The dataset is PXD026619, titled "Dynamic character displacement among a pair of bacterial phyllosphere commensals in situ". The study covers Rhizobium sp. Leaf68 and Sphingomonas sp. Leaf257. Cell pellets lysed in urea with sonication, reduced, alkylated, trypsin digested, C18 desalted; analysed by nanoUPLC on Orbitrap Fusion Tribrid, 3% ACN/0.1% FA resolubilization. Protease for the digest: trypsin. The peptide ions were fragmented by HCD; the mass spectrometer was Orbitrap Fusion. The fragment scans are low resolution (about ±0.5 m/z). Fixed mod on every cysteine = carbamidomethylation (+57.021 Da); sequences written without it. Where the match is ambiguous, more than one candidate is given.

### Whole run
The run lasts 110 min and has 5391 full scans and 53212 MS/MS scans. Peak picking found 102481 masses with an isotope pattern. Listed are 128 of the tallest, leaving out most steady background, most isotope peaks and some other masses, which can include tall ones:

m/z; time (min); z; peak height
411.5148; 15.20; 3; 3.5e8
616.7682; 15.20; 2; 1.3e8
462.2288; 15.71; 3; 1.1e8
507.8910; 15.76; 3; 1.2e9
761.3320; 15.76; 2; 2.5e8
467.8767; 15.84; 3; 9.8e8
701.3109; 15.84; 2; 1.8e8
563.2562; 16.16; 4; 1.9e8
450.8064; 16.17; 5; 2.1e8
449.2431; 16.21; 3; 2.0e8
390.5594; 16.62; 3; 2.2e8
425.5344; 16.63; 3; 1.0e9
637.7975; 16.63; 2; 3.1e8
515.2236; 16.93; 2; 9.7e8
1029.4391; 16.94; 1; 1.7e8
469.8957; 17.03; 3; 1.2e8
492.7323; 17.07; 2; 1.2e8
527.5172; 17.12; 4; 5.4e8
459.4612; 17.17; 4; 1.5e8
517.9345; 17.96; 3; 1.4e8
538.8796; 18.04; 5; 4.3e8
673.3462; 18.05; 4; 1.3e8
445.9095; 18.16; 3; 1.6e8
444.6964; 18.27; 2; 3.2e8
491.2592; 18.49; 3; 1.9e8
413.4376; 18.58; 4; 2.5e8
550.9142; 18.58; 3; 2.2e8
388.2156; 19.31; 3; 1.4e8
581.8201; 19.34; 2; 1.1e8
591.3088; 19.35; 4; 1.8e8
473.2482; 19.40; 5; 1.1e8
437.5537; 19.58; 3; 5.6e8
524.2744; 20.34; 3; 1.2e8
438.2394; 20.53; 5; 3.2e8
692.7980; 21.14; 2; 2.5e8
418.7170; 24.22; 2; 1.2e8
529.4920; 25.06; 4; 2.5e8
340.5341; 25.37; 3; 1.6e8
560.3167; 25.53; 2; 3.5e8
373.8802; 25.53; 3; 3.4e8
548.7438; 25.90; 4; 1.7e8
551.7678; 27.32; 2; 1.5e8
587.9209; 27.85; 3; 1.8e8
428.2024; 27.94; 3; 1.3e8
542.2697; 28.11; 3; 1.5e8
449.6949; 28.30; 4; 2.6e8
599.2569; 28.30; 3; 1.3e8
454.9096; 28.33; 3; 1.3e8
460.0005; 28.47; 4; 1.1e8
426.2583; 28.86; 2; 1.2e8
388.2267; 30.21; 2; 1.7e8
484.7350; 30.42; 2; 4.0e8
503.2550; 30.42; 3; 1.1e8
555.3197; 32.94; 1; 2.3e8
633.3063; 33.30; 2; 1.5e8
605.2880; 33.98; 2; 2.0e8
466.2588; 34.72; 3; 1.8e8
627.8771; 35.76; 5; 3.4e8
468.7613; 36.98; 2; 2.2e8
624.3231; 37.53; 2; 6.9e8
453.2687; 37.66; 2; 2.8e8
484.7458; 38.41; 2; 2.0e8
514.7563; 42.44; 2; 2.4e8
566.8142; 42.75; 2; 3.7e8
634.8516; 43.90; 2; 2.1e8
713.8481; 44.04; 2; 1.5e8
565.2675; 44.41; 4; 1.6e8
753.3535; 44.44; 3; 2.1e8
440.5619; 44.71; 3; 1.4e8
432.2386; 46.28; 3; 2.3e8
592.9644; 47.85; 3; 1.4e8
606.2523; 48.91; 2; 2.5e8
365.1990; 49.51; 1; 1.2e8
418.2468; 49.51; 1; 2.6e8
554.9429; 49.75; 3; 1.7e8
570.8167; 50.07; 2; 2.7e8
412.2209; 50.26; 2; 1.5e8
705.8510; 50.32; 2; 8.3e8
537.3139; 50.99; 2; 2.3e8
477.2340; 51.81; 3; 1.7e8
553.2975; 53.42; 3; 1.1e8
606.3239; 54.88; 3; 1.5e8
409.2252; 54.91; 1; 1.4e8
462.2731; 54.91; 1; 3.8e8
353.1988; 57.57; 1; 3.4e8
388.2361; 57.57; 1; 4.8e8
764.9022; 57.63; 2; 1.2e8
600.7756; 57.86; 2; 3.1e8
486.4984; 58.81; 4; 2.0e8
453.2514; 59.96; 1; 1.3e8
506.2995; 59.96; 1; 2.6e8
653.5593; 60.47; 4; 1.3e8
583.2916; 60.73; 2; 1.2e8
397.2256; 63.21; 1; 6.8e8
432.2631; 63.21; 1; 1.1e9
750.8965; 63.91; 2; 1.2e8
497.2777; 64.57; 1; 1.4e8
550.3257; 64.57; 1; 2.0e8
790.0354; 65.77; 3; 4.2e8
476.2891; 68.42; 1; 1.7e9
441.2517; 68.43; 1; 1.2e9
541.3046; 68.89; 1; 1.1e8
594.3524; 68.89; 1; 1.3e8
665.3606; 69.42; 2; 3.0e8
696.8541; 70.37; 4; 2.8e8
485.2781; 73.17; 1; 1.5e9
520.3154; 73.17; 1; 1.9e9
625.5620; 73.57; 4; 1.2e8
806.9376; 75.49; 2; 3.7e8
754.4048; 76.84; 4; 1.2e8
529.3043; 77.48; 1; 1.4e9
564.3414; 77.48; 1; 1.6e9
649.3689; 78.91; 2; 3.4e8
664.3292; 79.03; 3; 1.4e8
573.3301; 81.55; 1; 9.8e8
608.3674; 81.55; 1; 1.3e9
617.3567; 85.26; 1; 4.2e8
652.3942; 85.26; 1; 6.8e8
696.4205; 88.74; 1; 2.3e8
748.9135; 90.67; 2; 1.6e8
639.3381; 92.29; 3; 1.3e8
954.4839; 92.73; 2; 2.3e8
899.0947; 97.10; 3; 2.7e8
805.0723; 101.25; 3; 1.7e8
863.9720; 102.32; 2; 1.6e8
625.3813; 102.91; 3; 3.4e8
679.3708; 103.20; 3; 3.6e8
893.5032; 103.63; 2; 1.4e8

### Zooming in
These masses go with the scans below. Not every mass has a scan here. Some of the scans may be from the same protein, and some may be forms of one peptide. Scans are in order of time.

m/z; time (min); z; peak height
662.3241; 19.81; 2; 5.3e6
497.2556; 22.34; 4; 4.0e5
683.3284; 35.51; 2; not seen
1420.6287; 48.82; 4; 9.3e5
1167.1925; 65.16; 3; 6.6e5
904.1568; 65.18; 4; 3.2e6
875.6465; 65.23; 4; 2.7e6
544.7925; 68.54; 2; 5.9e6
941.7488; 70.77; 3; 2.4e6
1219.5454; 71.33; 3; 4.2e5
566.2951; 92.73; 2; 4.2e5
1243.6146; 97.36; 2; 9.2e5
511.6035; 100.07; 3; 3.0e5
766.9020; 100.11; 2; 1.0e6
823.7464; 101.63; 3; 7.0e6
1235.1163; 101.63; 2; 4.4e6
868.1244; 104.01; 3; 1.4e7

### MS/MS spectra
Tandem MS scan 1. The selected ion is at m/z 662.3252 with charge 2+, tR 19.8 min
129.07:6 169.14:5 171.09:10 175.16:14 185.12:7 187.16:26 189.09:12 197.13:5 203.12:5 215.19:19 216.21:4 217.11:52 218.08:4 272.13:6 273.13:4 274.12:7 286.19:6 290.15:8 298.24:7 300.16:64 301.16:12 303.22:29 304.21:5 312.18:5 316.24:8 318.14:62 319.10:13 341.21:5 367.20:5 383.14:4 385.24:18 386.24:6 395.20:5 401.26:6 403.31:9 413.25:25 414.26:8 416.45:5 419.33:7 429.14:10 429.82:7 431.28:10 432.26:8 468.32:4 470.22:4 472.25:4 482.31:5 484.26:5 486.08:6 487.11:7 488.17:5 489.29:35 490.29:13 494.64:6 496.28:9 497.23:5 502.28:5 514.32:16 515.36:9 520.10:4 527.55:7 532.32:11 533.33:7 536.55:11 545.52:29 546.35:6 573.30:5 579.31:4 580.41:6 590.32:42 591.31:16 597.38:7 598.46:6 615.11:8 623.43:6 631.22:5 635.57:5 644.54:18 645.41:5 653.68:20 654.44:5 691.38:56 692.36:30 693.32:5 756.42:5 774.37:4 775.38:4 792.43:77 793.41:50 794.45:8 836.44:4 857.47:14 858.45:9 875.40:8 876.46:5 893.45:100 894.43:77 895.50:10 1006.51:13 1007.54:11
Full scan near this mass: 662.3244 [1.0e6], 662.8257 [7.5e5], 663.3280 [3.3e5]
Fragment matches:
- 175.16: y1
- 303.22: y2
- 432.26: y3
- 489.29: y4
- 590.32: y5
- 691.38: y6
- 792.43: y7
- 893.45: y8
- 1006.51: y9
- 217.11: b2
- 318.14: b3
- 431.28: b4
- 532.32: b5
- 286.19: y2-NH3
- 472.25: y4-NH3
- 573.30: y5-NH3
- 774.37: y7-H2O
- 300.16: b3-H2O
- 413.25: b4-H2O
- 514.32: b5-H2O
- 189.09: a2
- 290.15: a3
- 403.31: a4
- 653.68: precursor-H2O^2+
- 490.29: y4 isotope
- 591.31: y5 isotope
- 692.36: y6 isotope
- 793.41: y7 isotope
Proposed peptide: TDTLTTTTGEQR, very strong
From: Nitronate monooxygenase (N4G62_17300, A0ABU5LV24, Sphingomonas sanguinis)

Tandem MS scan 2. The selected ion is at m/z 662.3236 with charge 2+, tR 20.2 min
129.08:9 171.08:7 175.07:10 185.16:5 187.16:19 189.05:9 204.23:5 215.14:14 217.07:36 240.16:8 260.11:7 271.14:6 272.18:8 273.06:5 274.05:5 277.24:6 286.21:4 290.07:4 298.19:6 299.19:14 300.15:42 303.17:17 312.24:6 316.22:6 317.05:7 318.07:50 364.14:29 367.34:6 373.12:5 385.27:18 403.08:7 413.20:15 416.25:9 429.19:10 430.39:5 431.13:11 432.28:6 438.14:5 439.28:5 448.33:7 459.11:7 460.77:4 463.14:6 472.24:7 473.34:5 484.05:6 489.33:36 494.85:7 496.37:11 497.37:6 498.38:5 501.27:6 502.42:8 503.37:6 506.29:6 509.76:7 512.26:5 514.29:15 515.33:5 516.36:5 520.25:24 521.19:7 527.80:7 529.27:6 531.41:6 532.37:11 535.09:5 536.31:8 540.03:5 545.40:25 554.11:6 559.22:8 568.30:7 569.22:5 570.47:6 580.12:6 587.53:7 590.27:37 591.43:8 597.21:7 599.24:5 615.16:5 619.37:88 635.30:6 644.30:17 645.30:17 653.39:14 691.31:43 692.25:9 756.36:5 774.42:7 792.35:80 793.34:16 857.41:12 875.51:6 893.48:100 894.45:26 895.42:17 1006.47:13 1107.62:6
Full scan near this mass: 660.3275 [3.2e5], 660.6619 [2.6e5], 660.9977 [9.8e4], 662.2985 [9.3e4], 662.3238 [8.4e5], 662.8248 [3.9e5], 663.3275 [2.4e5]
Same precursor as scan 1 and at about the same time. Recurring here: that scan's y1, y2, y4, y5, y6, y7, y8 and y9.
Fragment matches:
- 175.07: y1
- 303.17: y2
- 489.33: y4
- 590.27: y5
- 691.31: y6
- 792.35: y7
- 893.48: y8
- 1006.47: y9
- 1107.62: y10
- 217.07: b2
- 318.07: b3
- 431.13: b4
- 532.37: b5
- 286.21: y2-NH3
- 472.24: y4-NH3
- 774.42: y7-H2O
- 545.40: y10-H2O^2+
- 300.15: b3-H2O
- 413.20: b4-H2O
- 514.29: b5-H2O
- 189.05: a2
- 290.07: a3
- 653.39: precursor-H2O^2+
- 515.33: b5-H2O isotope
- 591.43: y5 isotope
- 692.25: y6 isotope
- 793.34: y7 isotope
- 894.45: y8 isotope
Proposed peptide: TDTLTTTTGEQR, very strong
From: Nitronate monooxygenase (N4G62_17300, A0ABU5LV24, Sphingomonas sanguinis)

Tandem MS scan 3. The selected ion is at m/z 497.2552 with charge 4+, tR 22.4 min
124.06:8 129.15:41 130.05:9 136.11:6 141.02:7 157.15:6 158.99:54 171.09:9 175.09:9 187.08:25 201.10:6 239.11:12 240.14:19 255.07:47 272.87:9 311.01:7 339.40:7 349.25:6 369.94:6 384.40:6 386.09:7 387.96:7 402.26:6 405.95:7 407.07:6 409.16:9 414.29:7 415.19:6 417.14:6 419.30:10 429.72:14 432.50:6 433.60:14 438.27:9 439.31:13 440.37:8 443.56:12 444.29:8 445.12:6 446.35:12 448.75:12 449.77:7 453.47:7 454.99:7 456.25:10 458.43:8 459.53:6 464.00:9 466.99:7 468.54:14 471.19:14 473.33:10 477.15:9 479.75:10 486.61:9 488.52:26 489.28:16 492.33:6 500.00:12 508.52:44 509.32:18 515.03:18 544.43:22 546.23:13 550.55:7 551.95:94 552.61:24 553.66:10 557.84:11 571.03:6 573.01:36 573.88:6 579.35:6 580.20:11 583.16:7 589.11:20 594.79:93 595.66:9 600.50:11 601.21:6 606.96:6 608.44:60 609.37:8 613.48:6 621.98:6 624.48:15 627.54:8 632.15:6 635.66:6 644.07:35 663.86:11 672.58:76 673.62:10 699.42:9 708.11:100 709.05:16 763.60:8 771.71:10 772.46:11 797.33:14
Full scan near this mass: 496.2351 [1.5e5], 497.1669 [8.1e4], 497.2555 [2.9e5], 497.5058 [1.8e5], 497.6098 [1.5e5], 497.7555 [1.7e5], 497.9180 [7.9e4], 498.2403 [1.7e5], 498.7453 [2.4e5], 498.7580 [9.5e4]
Fragment matches: none
Proposed peptide: unidentified

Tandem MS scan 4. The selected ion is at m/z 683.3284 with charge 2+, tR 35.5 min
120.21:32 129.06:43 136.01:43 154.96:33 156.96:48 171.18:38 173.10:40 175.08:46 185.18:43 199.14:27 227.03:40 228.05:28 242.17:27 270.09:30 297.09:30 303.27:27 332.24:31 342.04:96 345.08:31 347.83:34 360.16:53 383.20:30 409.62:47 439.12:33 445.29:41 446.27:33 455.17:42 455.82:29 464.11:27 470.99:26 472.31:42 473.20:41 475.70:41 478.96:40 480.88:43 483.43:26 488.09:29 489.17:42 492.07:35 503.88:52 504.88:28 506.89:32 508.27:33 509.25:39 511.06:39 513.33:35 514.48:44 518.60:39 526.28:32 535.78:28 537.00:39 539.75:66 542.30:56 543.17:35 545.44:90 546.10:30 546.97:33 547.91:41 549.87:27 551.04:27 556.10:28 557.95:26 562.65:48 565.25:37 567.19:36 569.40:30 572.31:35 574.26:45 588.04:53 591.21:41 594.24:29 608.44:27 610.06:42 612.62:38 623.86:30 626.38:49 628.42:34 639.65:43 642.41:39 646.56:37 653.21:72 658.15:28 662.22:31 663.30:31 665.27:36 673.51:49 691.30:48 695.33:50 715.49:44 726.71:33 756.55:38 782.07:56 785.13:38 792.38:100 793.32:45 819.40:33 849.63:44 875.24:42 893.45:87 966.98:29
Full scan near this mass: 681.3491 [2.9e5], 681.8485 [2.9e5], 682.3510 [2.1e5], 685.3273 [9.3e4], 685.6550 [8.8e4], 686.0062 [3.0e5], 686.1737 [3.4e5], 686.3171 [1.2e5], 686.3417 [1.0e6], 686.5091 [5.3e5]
Compared with scan 1, the neutral mass is about 42.01 Da heavier. Recurring here: scan 1's y1, y2, y4, y6, y7 and y8. Shifted by that mass: that scan's b3 to 360.16, b5 to 574.26.
Fragment matches:
- 175.08: y1
- 303.27: y2
- 489.17: y4
- 691.30: y6
- 792.38: y7
- 893.45: y8
- 503.88: y9^2+
- 360.16: b3
- 574.26: b5
- 455.17: b4-H2O
- 793.32: y7 isotope
Proposed peptide: (ac)-TDTLTTTTGEQR, very strong
From: Nitronate monooxygenase (N4G62_17300, A0ABU5LV24, Sphingomonas sanguinis)

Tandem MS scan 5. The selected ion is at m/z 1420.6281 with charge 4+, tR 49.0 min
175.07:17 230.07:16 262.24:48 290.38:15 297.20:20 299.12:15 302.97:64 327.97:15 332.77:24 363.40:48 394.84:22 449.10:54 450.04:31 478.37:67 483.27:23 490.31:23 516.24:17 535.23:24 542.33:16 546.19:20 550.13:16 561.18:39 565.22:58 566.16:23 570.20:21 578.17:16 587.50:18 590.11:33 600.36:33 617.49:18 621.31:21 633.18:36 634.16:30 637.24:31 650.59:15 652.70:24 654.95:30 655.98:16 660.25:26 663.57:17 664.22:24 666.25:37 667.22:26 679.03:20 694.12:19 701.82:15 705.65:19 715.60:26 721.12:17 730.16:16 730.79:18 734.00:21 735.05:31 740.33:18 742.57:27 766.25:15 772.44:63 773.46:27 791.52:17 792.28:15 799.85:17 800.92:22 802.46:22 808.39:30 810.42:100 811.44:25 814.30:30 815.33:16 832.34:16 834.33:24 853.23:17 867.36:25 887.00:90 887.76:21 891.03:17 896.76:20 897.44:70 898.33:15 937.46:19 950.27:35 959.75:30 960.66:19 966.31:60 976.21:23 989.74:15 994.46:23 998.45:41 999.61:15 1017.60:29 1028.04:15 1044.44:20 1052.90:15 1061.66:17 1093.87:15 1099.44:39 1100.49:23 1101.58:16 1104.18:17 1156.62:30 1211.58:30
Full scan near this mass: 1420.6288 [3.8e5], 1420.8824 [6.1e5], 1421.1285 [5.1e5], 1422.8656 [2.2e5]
Fragment matches: none
Proposed peptide: no peptide assigned

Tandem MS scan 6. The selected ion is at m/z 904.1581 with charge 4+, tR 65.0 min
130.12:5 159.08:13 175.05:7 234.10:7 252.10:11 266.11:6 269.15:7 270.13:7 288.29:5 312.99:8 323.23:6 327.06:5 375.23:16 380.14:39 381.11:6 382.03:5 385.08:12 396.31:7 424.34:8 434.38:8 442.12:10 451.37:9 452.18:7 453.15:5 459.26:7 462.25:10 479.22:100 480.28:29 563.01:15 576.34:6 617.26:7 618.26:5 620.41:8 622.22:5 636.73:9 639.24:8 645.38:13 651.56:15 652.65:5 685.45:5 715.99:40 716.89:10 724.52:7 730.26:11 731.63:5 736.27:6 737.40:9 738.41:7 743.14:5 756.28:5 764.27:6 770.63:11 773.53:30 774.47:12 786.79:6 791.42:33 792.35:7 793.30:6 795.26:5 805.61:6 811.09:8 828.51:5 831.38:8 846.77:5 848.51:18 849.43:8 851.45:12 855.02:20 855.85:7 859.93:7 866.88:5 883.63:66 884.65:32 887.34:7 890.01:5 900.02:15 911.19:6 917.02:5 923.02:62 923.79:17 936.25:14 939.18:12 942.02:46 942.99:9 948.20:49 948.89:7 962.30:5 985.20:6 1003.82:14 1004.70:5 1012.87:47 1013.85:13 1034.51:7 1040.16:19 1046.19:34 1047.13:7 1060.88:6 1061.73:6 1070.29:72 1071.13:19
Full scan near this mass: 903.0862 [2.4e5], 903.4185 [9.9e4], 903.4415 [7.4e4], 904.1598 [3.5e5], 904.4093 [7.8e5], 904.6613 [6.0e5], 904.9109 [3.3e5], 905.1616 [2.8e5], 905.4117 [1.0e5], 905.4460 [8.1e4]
Fragment matches:
- 175.05: y1
- 375.23: y3
- 651.56: y11^2+
- 715.99: y12^2+
- 773.53: y13^2+
- 855.02: y14^2+
- 883.63: y15^2+
- 948.20: y16^2+
- 1012.87: y17^2+
- 1070.29: y18^2+
- 923.02: y24^3+
- 942.02: y25^3+
- 1046.19: y28^3+
- 252.10: b3
- 380.14: b4
- 479.22: b5
- 576.34: b6
- 791.42: b8
- 848.51: b9
- 939.18: y16-H2O^2+
- 234.10: b3-H2O
- 462.25: b5-NH3
- 831.38: b9-NH3
- 851.45: b17-H2O^2+
- 645.38: b14^2+ or b7-H2O
- 900.02: precursor-H2O^4+
- 159.08: imm W
- 381.11: b4 isotope
- 480.28: b5 isotope
- 792.35: b8 isotope
- 849.43: b9 isotope
Proposed peptide: GGHQVPSQGPGDDGWDEEGYDESQRAEILEVTR, very strong
From: DNA polymerase V family protein (N4G62_08555, A0ABU5LQ59, Sphingomonas sanguinis)

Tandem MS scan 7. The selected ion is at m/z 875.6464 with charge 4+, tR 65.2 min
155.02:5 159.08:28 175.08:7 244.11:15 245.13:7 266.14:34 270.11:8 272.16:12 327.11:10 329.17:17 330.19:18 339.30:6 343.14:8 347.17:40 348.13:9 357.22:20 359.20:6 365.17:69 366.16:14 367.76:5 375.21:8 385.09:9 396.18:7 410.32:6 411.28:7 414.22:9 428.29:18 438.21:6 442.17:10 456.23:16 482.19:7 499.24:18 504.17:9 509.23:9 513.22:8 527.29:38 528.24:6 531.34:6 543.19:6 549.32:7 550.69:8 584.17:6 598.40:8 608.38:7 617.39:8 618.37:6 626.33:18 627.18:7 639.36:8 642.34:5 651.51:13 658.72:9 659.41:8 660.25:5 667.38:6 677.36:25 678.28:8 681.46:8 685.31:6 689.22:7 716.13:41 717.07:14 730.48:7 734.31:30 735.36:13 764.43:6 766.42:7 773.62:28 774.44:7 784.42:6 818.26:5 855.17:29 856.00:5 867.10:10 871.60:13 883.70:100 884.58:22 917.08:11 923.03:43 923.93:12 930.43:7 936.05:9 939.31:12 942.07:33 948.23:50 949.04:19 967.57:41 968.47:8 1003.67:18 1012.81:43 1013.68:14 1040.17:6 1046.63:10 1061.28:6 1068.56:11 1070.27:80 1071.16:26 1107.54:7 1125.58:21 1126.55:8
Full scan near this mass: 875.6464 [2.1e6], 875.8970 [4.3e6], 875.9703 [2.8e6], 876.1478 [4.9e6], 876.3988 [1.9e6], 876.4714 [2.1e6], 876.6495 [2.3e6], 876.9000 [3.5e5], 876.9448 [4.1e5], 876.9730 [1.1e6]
Compared with scan 6, the neutral mass is about 114.05 Da lighter. Shared peaks include that scan's y13^2+, y14^2+, y15^2+, y16^2+, y17^2+, y18^2+, y24^3+ and y25^3+. Shifted by that mass: scan 6's b4 to 266.14 (b2 here), b5 to 365.17 (b3 here), b8 to 677.36 (b6 here), b9 to 734.31 (b7 here).
Fragment matches:
- 175.08: y1
- 375.21: y3
- 504.17: y4
- 617.39: y5
- 730.48: y6
- 930.43: y8
- 651.51: y11^2+
- 716.13: y12^2+
- 773.62: y13^2+
- 855.17: y14^2+
- 883.70: y15^2+
- 948.23: y16^2+
- 1012.81: y17^2+
- 1070.27: y18^2+
- 923.03: y24^3+
- 942.07: y25^3+
- 266.14: b2
- 365.17: b3
- 549.32: b5
- 677.36: b6
- 734.31: b7
- 681.46: b13^2+
- 357.22: y3-H2O
- 1068.56: y9-H2O
- 347.17: b3-H2O
- 531.34: b5-H2O
- 659.41: b6-H2O
- 1003.67: y17-H2O^2+ or b10
- 159.08: imm W
- 366.16: b3 isotope
- 678.28: b6 isotope
- 735.36: b7 isotope
Proposed peptide: HQVPSQGPGDDGWDEEGYDESQRAEILEVTR, very strong
From: DNA polymerase V family protein (N4G62_08555, A0ABU5LQ59, Sphingomonas sanguinis)

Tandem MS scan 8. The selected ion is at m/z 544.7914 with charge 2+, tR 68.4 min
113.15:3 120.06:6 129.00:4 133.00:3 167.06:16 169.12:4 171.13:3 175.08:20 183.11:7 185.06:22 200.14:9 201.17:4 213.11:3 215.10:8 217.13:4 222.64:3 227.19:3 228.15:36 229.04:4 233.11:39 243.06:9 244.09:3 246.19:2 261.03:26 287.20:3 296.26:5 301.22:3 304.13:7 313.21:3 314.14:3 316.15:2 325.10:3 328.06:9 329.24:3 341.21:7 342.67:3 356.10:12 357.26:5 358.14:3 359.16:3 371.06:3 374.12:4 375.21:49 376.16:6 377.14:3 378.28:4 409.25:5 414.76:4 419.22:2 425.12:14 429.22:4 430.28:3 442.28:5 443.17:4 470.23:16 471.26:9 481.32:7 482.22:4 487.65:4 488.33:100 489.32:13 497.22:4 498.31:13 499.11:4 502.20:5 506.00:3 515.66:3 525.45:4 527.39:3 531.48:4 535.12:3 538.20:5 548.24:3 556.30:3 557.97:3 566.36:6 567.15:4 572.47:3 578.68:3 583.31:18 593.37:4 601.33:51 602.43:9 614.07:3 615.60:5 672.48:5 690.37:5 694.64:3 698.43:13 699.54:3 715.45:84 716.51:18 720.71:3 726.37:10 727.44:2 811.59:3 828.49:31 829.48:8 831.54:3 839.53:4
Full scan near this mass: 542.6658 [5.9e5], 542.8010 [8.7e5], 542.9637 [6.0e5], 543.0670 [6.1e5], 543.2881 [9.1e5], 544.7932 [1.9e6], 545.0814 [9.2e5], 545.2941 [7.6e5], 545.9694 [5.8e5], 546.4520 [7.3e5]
Fragment matches:
- 175.08: y1
- 304.13: y2
- 375.21: y3
- 488.33: y4
- 601.33: y5
- 715.45: y6
- 828.49: y7
- 261.03: b2
- 374.12: b3
- 698.43: y6-NH3
- 243.06: b2-H2O
- 356.10: b3-H2O
- 470.23: b4-H2O
- 583.31: b5-H2O
- 233.11: a2
- 376.16: y3 isotope
- 489.32: y4 isotope
- 602.43: y5 isotope
- 699.54: y6-NH3 isotope
- 716.51: y6 isotope
- 829.48: y7 isotope
Proposed peptide: EMINILAER, weak or EMLNILAER, weak
Leucine and isoleucine cannot be told apart here.
From: Aspartate-semialdehyde dehydrogenase (asd, A0A7Y7QS36, Sphingomonas sanguinis)

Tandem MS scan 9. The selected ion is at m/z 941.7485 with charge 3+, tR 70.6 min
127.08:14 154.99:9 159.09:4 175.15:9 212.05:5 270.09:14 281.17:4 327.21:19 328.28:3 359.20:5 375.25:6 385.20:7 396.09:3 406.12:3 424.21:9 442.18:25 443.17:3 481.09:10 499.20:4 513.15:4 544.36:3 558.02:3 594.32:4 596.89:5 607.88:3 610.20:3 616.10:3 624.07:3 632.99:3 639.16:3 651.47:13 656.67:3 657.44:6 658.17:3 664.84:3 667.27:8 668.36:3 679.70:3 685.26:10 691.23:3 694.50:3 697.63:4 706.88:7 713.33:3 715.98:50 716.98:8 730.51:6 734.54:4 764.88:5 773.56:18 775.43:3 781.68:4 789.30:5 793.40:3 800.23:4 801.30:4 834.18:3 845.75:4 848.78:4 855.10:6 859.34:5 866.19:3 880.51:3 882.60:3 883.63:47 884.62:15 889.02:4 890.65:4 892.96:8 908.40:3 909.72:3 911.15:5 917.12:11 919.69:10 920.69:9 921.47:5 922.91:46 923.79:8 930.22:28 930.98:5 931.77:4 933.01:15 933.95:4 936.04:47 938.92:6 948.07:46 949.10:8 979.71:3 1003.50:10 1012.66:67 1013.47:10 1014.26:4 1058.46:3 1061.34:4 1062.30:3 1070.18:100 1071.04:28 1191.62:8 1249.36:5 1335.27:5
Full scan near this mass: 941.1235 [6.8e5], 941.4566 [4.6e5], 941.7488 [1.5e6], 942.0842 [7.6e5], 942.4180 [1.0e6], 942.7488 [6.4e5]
Compared with scan 7, this peptide measures about 676.33 Da lighter. Recurring here: that scan's y12^2+, y13^2+, y14^2+, y15^2+, y16^2+, y17^2+, y18^2+ and y24^3+.
Fragment matches:
- 175.15: y1
- 375.25: y3
- 730.51: y6
- 651.47: y11^2+
- 715.98: y12^2+
- 773.56: y13^2+
- 855.10: y14^2+
- 883.63: y15^2+
- 948.07: y16^2+
- 1012.66: y17^2+
- 1070.18: y18^2+
- 1191.62: y20^2+
- 1335.27: y23^2+
- 922.91: y24^3+
- 154.99: b2
- 212.05: b3
- 327.21: b4
- 442.18: b5
- 499.20: b6
- 685.26: b7
- 800.23: b8
- 1058.46: b10
- 1003.50: y17-H2O^2+
- 424.21: b5-H2O
- 481.09: b6-H2O
- 667.27: b7-H2O
- 127.08: a2
- 936.04: precursor-H2O^3+
- 159.09: imm W
- 443.17: b5 isotope
- 668.36: b7-H2O isotope
Proposed peptide: GPGDDGWDEEGYDESQRAEILEVTR, very strong
From: DNA polymerase V family protein (N4G62_08555, A0ABU5LQ59, Sphingomonas sanguinis)

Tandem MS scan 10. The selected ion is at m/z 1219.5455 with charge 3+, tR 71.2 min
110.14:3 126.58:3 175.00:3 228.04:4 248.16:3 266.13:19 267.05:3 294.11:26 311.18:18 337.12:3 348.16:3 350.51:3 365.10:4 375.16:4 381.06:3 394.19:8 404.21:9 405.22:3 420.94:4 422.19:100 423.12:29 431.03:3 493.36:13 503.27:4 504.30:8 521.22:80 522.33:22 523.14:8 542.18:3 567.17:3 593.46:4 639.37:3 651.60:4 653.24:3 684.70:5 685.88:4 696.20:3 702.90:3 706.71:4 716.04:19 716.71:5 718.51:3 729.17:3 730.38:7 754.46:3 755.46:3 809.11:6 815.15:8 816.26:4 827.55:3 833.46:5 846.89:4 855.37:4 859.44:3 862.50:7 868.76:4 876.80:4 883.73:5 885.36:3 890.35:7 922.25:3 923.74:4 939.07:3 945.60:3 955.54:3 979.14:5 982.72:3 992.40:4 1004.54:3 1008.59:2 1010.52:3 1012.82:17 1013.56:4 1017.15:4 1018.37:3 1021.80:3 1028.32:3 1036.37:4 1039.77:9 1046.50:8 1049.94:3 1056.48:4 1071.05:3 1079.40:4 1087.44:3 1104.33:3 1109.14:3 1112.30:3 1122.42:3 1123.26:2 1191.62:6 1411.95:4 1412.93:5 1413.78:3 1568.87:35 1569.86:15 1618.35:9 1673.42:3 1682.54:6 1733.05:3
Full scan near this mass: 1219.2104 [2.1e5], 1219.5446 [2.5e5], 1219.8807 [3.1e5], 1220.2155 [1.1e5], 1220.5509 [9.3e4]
Compared with scan 6, this peptide measures about 43.01 Da heavier. Recurring here: that scan's y1, y3, y12^2+ and y17^2+.
Fragment matches:
- 175.00: y1
- 375.16: y3
- 730.38: y6
- 859.44: y7
- 716.04: y12^2+
- 1012.82: y17^2+
- 1191.62: y20^2+
- 1056.48: b20^2+
- 110.14: imm H
Proposed peptide: (carb)-GGHQVPSQGPGDDGWDEEGYDESQRAEILEVTR, moderate
From: DNA polymerase V family protein (N4G62_08555, A0ABU5LQ59, Sphingomonas sanguinis), if the peptide is right

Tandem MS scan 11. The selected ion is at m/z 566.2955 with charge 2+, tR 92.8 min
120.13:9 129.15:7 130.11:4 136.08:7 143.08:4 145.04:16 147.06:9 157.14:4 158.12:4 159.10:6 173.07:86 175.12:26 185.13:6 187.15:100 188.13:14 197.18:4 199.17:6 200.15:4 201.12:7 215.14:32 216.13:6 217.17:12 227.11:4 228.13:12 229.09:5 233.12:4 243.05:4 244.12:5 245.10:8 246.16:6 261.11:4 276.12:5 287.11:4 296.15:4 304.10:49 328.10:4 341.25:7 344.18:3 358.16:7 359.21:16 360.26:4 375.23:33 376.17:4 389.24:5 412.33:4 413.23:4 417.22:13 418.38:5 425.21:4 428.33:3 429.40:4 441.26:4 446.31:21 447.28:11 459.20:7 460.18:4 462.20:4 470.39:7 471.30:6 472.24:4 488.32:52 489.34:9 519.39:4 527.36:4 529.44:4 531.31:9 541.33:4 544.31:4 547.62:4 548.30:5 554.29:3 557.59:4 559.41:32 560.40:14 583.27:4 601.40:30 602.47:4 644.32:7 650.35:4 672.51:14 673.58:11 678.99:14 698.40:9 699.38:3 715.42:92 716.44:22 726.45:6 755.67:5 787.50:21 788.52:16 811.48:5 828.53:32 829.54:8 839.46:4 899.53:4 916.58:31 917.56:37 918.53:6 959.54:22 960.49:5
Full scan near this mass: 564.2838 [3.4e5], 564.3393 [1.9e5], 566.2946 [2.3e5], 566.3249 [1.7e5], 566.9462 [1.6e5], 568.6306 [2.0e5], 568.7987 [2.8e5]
Fragment matches:
- 175.12: y1
- 375.23: y3
- 488.32: y4
- 601.40: y5
- 715.42: y6
- 828.53: y7
- 959.54: y8
- 173.07: b1
- 417.22: b3
- 531.31: b4
- 644.32: b5
- 157.14: y1-H2O
- 470.39: y4-H2O
- 698.40: y6-NH3
- 145.04: a1
- 276.12: a2
- 389.24: a3
- 304.10: b2 or y2
- 376.17: y3 isotope
- 418.38: b3 isotope
- 489.34: y4 isotope
- 602.47: y5 isotope
- 699.38: y6-NH3 isotope
- 716.44: y6 isotope
- 829.54: y7 isotope
- 960.49: y8 isotope
Proposed peptide: (carb)-EMINILAER, strong
From: Aspartate-semialdehyde dehydrogenase (asd, A0A7Y7QS36, Sphingomonas sanguinis)

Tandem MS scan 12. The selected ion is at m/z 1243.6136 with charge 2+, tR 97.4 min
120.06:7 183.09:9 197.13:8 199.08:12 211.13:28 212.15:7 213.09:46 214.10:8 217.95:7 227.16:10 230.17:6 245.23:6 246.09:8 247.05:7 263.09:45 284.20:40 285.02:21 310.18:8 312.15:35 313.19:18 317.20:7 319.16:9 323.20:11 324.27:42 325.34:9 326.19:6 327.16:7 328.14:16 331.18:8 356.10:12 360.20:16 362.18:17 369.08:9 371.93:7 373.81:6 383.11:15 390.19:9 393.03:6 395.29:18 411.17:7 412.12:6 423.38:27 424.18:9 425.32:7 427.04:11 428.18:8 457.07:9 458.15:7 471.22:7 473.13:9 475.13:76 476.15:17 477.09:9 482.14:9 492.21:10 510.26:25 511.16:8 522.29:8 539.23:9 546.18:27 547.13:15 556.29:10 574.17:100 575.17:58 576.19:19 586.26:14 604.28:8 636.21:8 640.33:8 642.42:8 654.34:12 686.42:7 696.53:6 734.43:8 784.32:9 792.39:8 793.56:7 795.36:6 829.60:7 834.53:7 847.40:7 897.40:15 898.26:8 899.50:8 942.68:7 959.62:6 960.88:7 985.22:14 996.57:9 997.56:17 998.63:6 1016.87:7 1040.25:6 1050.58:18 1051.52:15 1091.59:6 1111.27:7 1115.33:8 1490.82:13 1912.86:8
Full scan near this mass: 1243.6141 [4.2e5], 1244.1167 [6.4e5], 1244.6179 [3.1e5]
Fragment matches:
- 319.16: y3
- 482.14: y4
- 539.23: y5
- 654.34: y6
- 1050.58: y10
- 263.09: b2
- 360.20: b3
- 475.13: b4
- 574.17: b5
- 784.32: b7
- 897.40: b8
- 996.57: b9
- 522.29: y5-NH3
- 636.21: y6-H2O
- 246.09: b2-NH3
- 457.07: b4-H2O
- 556.29: b5-H2O
- 120.06: a1
- 546.18: a5
- 476.15: b4 isotope
- 898.26: b8 isotope
- 1051.52: y10 isotope
Proposed peptide: M(ox)DPDVPLIVPEVNPDAIDGYTAK picked at isotope +1, weak or M(ox)DPDVPLIVPEVN(deam)PDAIDGYTAK, weak
Either deamidation, or the instrument picked a heavier isotope.
From: a variant or close relative of Aspartate-semialdehyde dehydrogenase (asd, A0A7Y7QS36, Sphingomonas sanguinis)

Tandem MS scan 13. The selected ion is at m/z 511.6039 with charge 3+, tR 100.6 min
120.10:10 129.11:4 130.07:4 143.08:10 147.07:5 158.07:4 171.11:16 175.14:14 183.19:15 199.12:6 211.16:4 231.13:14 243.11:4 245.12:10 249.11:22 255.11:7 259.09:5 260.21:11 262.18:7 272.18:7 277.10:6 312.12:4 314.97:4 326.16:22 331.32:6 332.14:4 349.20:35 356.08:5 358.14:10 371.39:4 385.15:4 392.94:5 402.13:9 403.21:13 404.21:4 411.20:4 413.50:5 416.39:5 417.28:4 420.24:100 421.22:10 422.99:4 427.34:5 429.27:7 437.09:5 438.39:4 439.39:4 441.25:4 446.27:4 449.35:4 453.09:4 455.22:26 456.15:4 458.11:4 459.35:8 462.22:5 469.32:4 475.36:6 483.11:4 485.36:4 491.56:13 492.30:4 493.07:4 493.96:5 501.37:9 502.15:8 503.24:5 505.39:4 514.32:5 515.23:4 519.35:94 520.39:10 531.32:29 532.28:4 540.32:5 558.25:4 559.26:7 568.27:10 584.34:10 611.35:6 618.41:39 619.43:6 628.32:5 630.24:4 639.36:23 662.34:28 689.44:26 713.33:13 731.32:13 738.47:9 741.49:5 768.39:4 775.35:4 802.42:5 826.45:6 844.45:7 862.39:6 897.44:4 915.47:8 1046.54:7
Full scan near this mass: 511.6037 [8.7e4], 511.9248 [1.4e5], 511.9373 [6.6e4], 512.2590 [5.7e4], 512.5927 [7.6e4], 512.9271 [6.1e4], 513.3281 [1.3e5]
Fragment matches:
- 175.14: y1
- 262.18: y2
- 349.20: y3
- 420.24: y4
- 519.35: y5
- 260.21: y5^2+
- 618.41: y6
- 689.44: y7
- 802.42: y8
- 1046.54: y10
- 277.10: b2
- 731.32: b6
- 844.45: b7
- 915.47: b8
- 158.07: y1-NH3
- 245.12: y2-NH3
- 403.21: y4-NH3
- 501.37: y5-H2O
- 259.09: b2-H2O
- 713.33: b6-H2O
- 826.45: b7-H2O
- 897.44: b8-H2O
- 249.11: a2
- 402.13: y8^2+ or y4-H2O
- 120.10: imm F
- 404.21: y4-NH3 isotope
- 421.22: y4 isotope
- 520.39: y5 isotope
- 619.43: y6 isotope
Proposed peptide: EFPIDELAVVASSR, very strong
From: Aspartate-semialdehyde dehydrogenase (asd, A0A7Y7QS36, Sphingomonas sanguinis)

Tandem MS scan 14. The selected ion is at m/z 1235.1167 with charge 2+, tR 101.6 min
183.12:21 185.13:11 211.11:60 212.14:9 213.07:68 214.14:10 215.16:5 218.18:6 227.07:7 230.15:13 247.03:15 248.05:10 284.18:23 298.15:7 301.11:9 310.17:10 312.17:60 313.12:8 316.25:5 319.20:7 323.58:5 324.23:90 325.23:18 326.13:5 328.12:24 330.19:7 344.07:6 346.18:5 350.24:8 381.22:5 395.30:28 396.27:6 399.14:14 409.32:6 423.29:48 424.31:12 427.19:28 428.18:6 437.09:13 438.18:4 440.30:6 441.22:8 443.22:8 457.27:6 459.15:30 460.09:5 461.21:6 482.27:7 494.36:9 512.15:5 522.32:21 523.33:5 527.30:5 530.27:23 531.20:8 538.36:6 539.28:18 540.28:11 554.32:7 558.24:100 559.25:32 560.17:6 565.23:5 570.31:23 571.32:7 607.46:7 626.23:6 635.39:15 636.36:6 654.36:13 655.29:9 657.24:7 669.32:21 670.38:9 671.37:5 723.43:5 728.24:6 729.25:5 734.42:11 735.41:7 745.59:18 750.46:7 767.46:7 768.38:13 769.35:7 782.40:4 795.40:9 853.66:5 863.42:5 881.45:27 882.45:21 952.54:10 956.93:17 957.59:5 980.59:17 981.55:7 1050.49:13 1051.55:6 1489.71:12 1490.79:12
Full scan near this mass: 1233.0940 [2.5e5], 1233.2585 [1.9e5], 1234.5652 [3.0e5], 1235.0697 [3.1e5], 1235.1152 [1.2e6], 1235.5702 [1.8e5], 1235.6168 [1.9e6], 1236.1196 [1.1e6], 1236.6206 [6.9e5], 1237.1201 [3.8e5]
Fragment matches:
- 218.18: y2
- 319.20: y3
- 482.27: y4
- 539.28: y5
- 654.36: y6
- 767.46: y7
- 1050.49: y10
- 1489.71: y14
- 745.59: y14^2+
- 247.03: b2
- 344.07: b3
- 459.15: b4
- 558.24: b5
- 655.29: b6
- 768.38: b7
- 881.45: b8
- 980.59: b9
- 301.11: y3-H2O
- 522.32: y5-NH3
- 441.22: b4-H2O
- 863.42: b8-H2O
- 316.25: a3
- 530.27: a5
- 952.54: a9
- 460.09: b4 isotope
- 523.33: y5-NH3 isotope
- 559.25: b5 isotope
- 769.35: b7 isotope
- 981.55: b9 isotope
- 1051.55: y10 isotope
- 1490.79: y14 isotope
Proposed peptide: MDPDVPLIVPEVNPDAIDGYTAK, very strong
From: a variant or close relative of Aspartate-semialdehyde dehydrogenase (asd, A0A7Y7QS36, Sphingomonas sanguinis)

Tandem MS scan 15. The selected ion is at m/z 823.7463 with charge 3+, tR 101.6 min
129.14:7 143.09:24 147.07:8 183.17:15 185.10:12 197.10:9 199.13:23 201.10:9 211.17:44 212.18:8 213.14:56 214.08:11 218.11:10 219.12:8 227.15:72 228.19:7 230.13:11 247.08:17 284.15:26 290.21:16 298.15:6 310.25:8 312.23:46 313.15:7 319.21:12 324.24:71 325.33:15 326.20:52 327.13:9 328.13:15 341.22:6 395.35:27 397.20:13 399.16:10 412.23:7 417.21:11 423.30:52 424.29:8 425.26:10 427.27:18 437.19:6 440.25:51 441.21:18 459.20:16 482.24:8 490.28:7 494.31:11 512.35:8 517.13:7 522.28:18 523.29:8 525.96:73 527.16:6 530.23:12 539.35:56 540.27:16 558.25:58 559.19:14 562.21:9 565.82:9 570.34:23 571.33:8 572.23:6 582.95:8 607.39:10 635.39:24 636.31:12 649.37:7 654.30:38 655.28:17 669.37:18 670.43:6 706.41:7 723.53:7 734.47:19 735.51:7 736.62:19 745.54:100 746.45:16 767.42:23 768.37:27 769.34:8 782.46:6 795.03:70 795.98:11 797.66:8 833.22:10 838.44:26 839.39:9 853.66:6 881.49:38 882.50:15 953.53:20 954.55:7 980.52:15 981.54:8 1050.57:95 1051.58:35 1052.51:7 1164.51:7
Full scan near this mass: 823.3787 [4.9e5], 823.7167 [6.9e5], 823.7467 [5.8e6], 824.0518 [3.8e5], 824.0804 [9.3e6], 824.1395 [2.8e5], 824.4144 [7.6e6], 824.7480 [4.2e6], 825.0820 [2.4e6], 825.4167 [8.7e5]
Same neutral mass as scan 14, in a different charge state and at about the same time. Recurring here: that scan's y2, y3, y4, y5, y6, y7, y10 and y14^2+.
Fragment matches:
- 147.07: y1
- 218.11: y2
- 319.21: y3
- 482.24: y4
- 539.35: y5
- 654.30: y6
- 767.42: y7
- 838.44: y8
- 953.53: y9
- 1050.57: y10
- 525.96: y10^2+
- 1164.51: y11
- 582.95: y11^2+
- 745.54: y14^2+
- 795.03: y15^2+
- 247.08: b2
- 459.20: b4
- 558.25: b5
- 768.37: b7
- 881.49: b8
- 980.52: b9
- 129.14: y1-H2O
- 201.10: y2-NH3
- 522.28: y5-NH3
- 530.23: a5
- 523.29: y5-NH3 isotope
- 559.19: b5 isotope
- 769.34: b7 isotope
- 839.39: y8 isotope
- 882.50: b8 isotope
- 954.55: y9 isotope
- 981.54: b9 isotope
- 1051.58: y10 isotope
Proposed peptide: MDPDVPLIVPEVNPDAIDGYTAK, very strong
From: a variant or close relative of Aspartate-semialdehyde dehydrogenase (asd, A0A7Y7QS36, Sphingomonas sanguinis)

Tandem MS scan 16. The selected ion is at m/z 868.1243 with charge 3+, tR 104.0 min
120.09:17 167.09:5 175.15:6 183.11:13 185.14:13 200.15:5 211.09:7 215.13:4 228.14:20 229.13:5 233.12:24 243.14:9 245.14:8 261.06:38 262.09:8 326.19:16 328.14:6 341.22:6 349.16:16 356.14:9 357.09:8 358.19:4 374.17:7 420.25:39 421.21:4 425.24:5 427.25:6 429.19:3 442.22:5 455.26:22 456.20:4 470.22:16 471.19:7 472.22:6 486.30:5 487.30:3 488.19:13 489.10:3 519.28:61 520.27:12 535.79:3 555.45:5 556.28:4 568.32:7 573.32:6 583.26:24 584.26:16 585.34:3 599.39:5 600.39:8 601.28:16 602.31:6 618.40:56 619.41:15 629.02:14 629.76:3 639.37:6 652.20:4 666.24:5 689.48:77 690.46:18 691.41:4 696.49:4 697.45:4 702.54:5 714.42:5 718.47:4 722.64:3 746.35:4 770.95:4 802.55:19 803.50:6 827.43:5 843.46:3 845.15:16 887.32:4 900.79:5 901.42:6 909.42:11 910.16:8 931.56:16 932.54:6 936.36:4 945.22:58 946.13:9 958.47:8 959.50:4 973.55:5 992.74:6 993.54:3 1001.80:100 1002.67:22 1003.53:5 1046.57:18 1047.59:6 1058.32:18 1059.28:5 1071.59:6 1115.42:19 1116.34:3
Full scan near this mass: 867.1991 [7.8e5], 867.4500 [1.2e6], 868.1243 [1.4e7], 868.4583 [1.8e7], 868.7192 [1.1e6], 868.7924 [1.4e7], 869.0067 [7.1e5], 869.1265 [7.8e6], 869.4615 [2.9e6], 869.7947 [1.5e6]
Against scan 13, the neutral mass is about 1069.56 Da heavier. Recurring here: scan 13's y1, y3, y4, y5, y6, y7, y8 and y10.
Fragment matches:
- 175.15: y1
- 349.16: y3
- 420.25: y4
- 519.28: y5
- 618.40: y6
- 689.48: y7
- 802.55: y8
- 931.56: y9
- 1046.57: y10
- 629.02: y12^2+
- 702.54: y13^2+
- 845.15: y15^2+
- 909.42: y16^2+
- 945.22: y17^2+
- 1001.80: y18^2+
- 1058.32: y19^2+
- 1115.42: y20^2+
- 261.06: b2
- 374.17: b3
- 488.19: b4
- 714.42: b6
- 243.14: b2-H2O
- 356.14: b3-H2O
- 470.22: b4-H2O
- 583.26: b5-H2O
- 233.12: a2
- 120.09: imm F
- 421.21: y4 isotope
- 489.10: b4 isotope
- 520.27: y5 isotope
- 619.41: y6 isotope
- 690.46: y7 isotope
- 803.50: y8 isotope
- 932.54: y9 isotope
- 1047.59: y10 isotope
Proposed peptide: EMINILAEREFPIDELAVVASSR, very strong
From: Aspartate-semialdehyde dehydrogenase (asd, A0A7Y7QS36, Sphingomonas sanguinis)

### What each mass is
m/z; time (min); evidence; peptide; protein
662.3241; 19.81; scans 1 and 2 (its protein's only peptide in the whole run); TDTLTTTTGEQR; Nitronate monooxygenase (A0ABU5LV24) (rests on one peptide)
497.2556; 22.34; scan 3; no label; -
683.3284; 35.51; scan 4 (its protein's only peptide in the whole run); (ac)-TDTLTTTTGEQR; Nitronate monooxygenase (A0ABU5LV24) (rests on one peptide)
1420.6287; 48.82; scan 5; no label; -
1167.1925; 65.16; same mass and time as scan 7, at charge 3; HQVPSQGPGDDGWDEEGYDESQRAEILEVTR; DNA polymerase V family protein (A0ABU5LQ59)
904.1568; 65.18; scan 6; GGHQVPSQGPGDDGWDEEGYDESQRAEILEVTR; DNA polymerase V family protein (A0ABU5LQ59)
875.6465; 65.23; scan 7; HQVPSQGPGDDGWDEEGYDESQRAEILEVTR; DNA polymerase V family protein (A0ABU5LQ59)
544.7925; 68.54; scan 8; EMINILAER (I or L uncertain); asd
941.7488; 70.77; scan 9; GPGDDGWDEEGYDESQRAEILEVTR; DNA polymerase V family protein (A0ABU5LQ59)
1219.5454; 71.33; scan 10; (carb)-GGHQVPSQGPGDDGWDEEGYDESQRAEILEVTR (uncertain); DNA polymerase V family protein (A0ABU5LQ59), if the peptide is right
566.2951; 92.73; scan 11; (carb)-EMINILAER; asd
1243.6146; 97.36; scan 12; M(ox)DPDVPLIVPEVNPDAIDGYTAK picked at isotope +1 (uncertain); a variant or close relative of asd
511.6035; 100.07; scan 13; EFPIDELAVVASSR; asd
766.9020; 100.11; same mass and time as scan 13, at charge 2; EFPIDELAVVASSR; asd
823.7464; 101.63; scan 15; MDPDVPLIVPEVNPDAIDGYTAK; a variant or close relative of asd
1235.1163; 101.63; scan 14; MDPDVPLIVPEVNPDAIDGYTAK; a variant or close relative of asd
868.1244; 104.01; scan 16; EMINILAEREFPIDELAVVASSR; asd

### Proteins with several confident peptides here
- Scans 6, 7 and 9: 3 peptides of DNA polymerase V family protein (N4G62_08555, A0ABU5LQ59, Sphingomonas sanguinis). These scans cover residues 2-34 of its 113 residues. Scan 10 may belong here too.
- Scans 8, 11, 12, 13, 14, 15 and 16: 4 peptides of Aspartate-semialdehyde dehydrogenase (asd, A0A7Y7QS36, Sphingomonas sanguinis) or of its close relatives.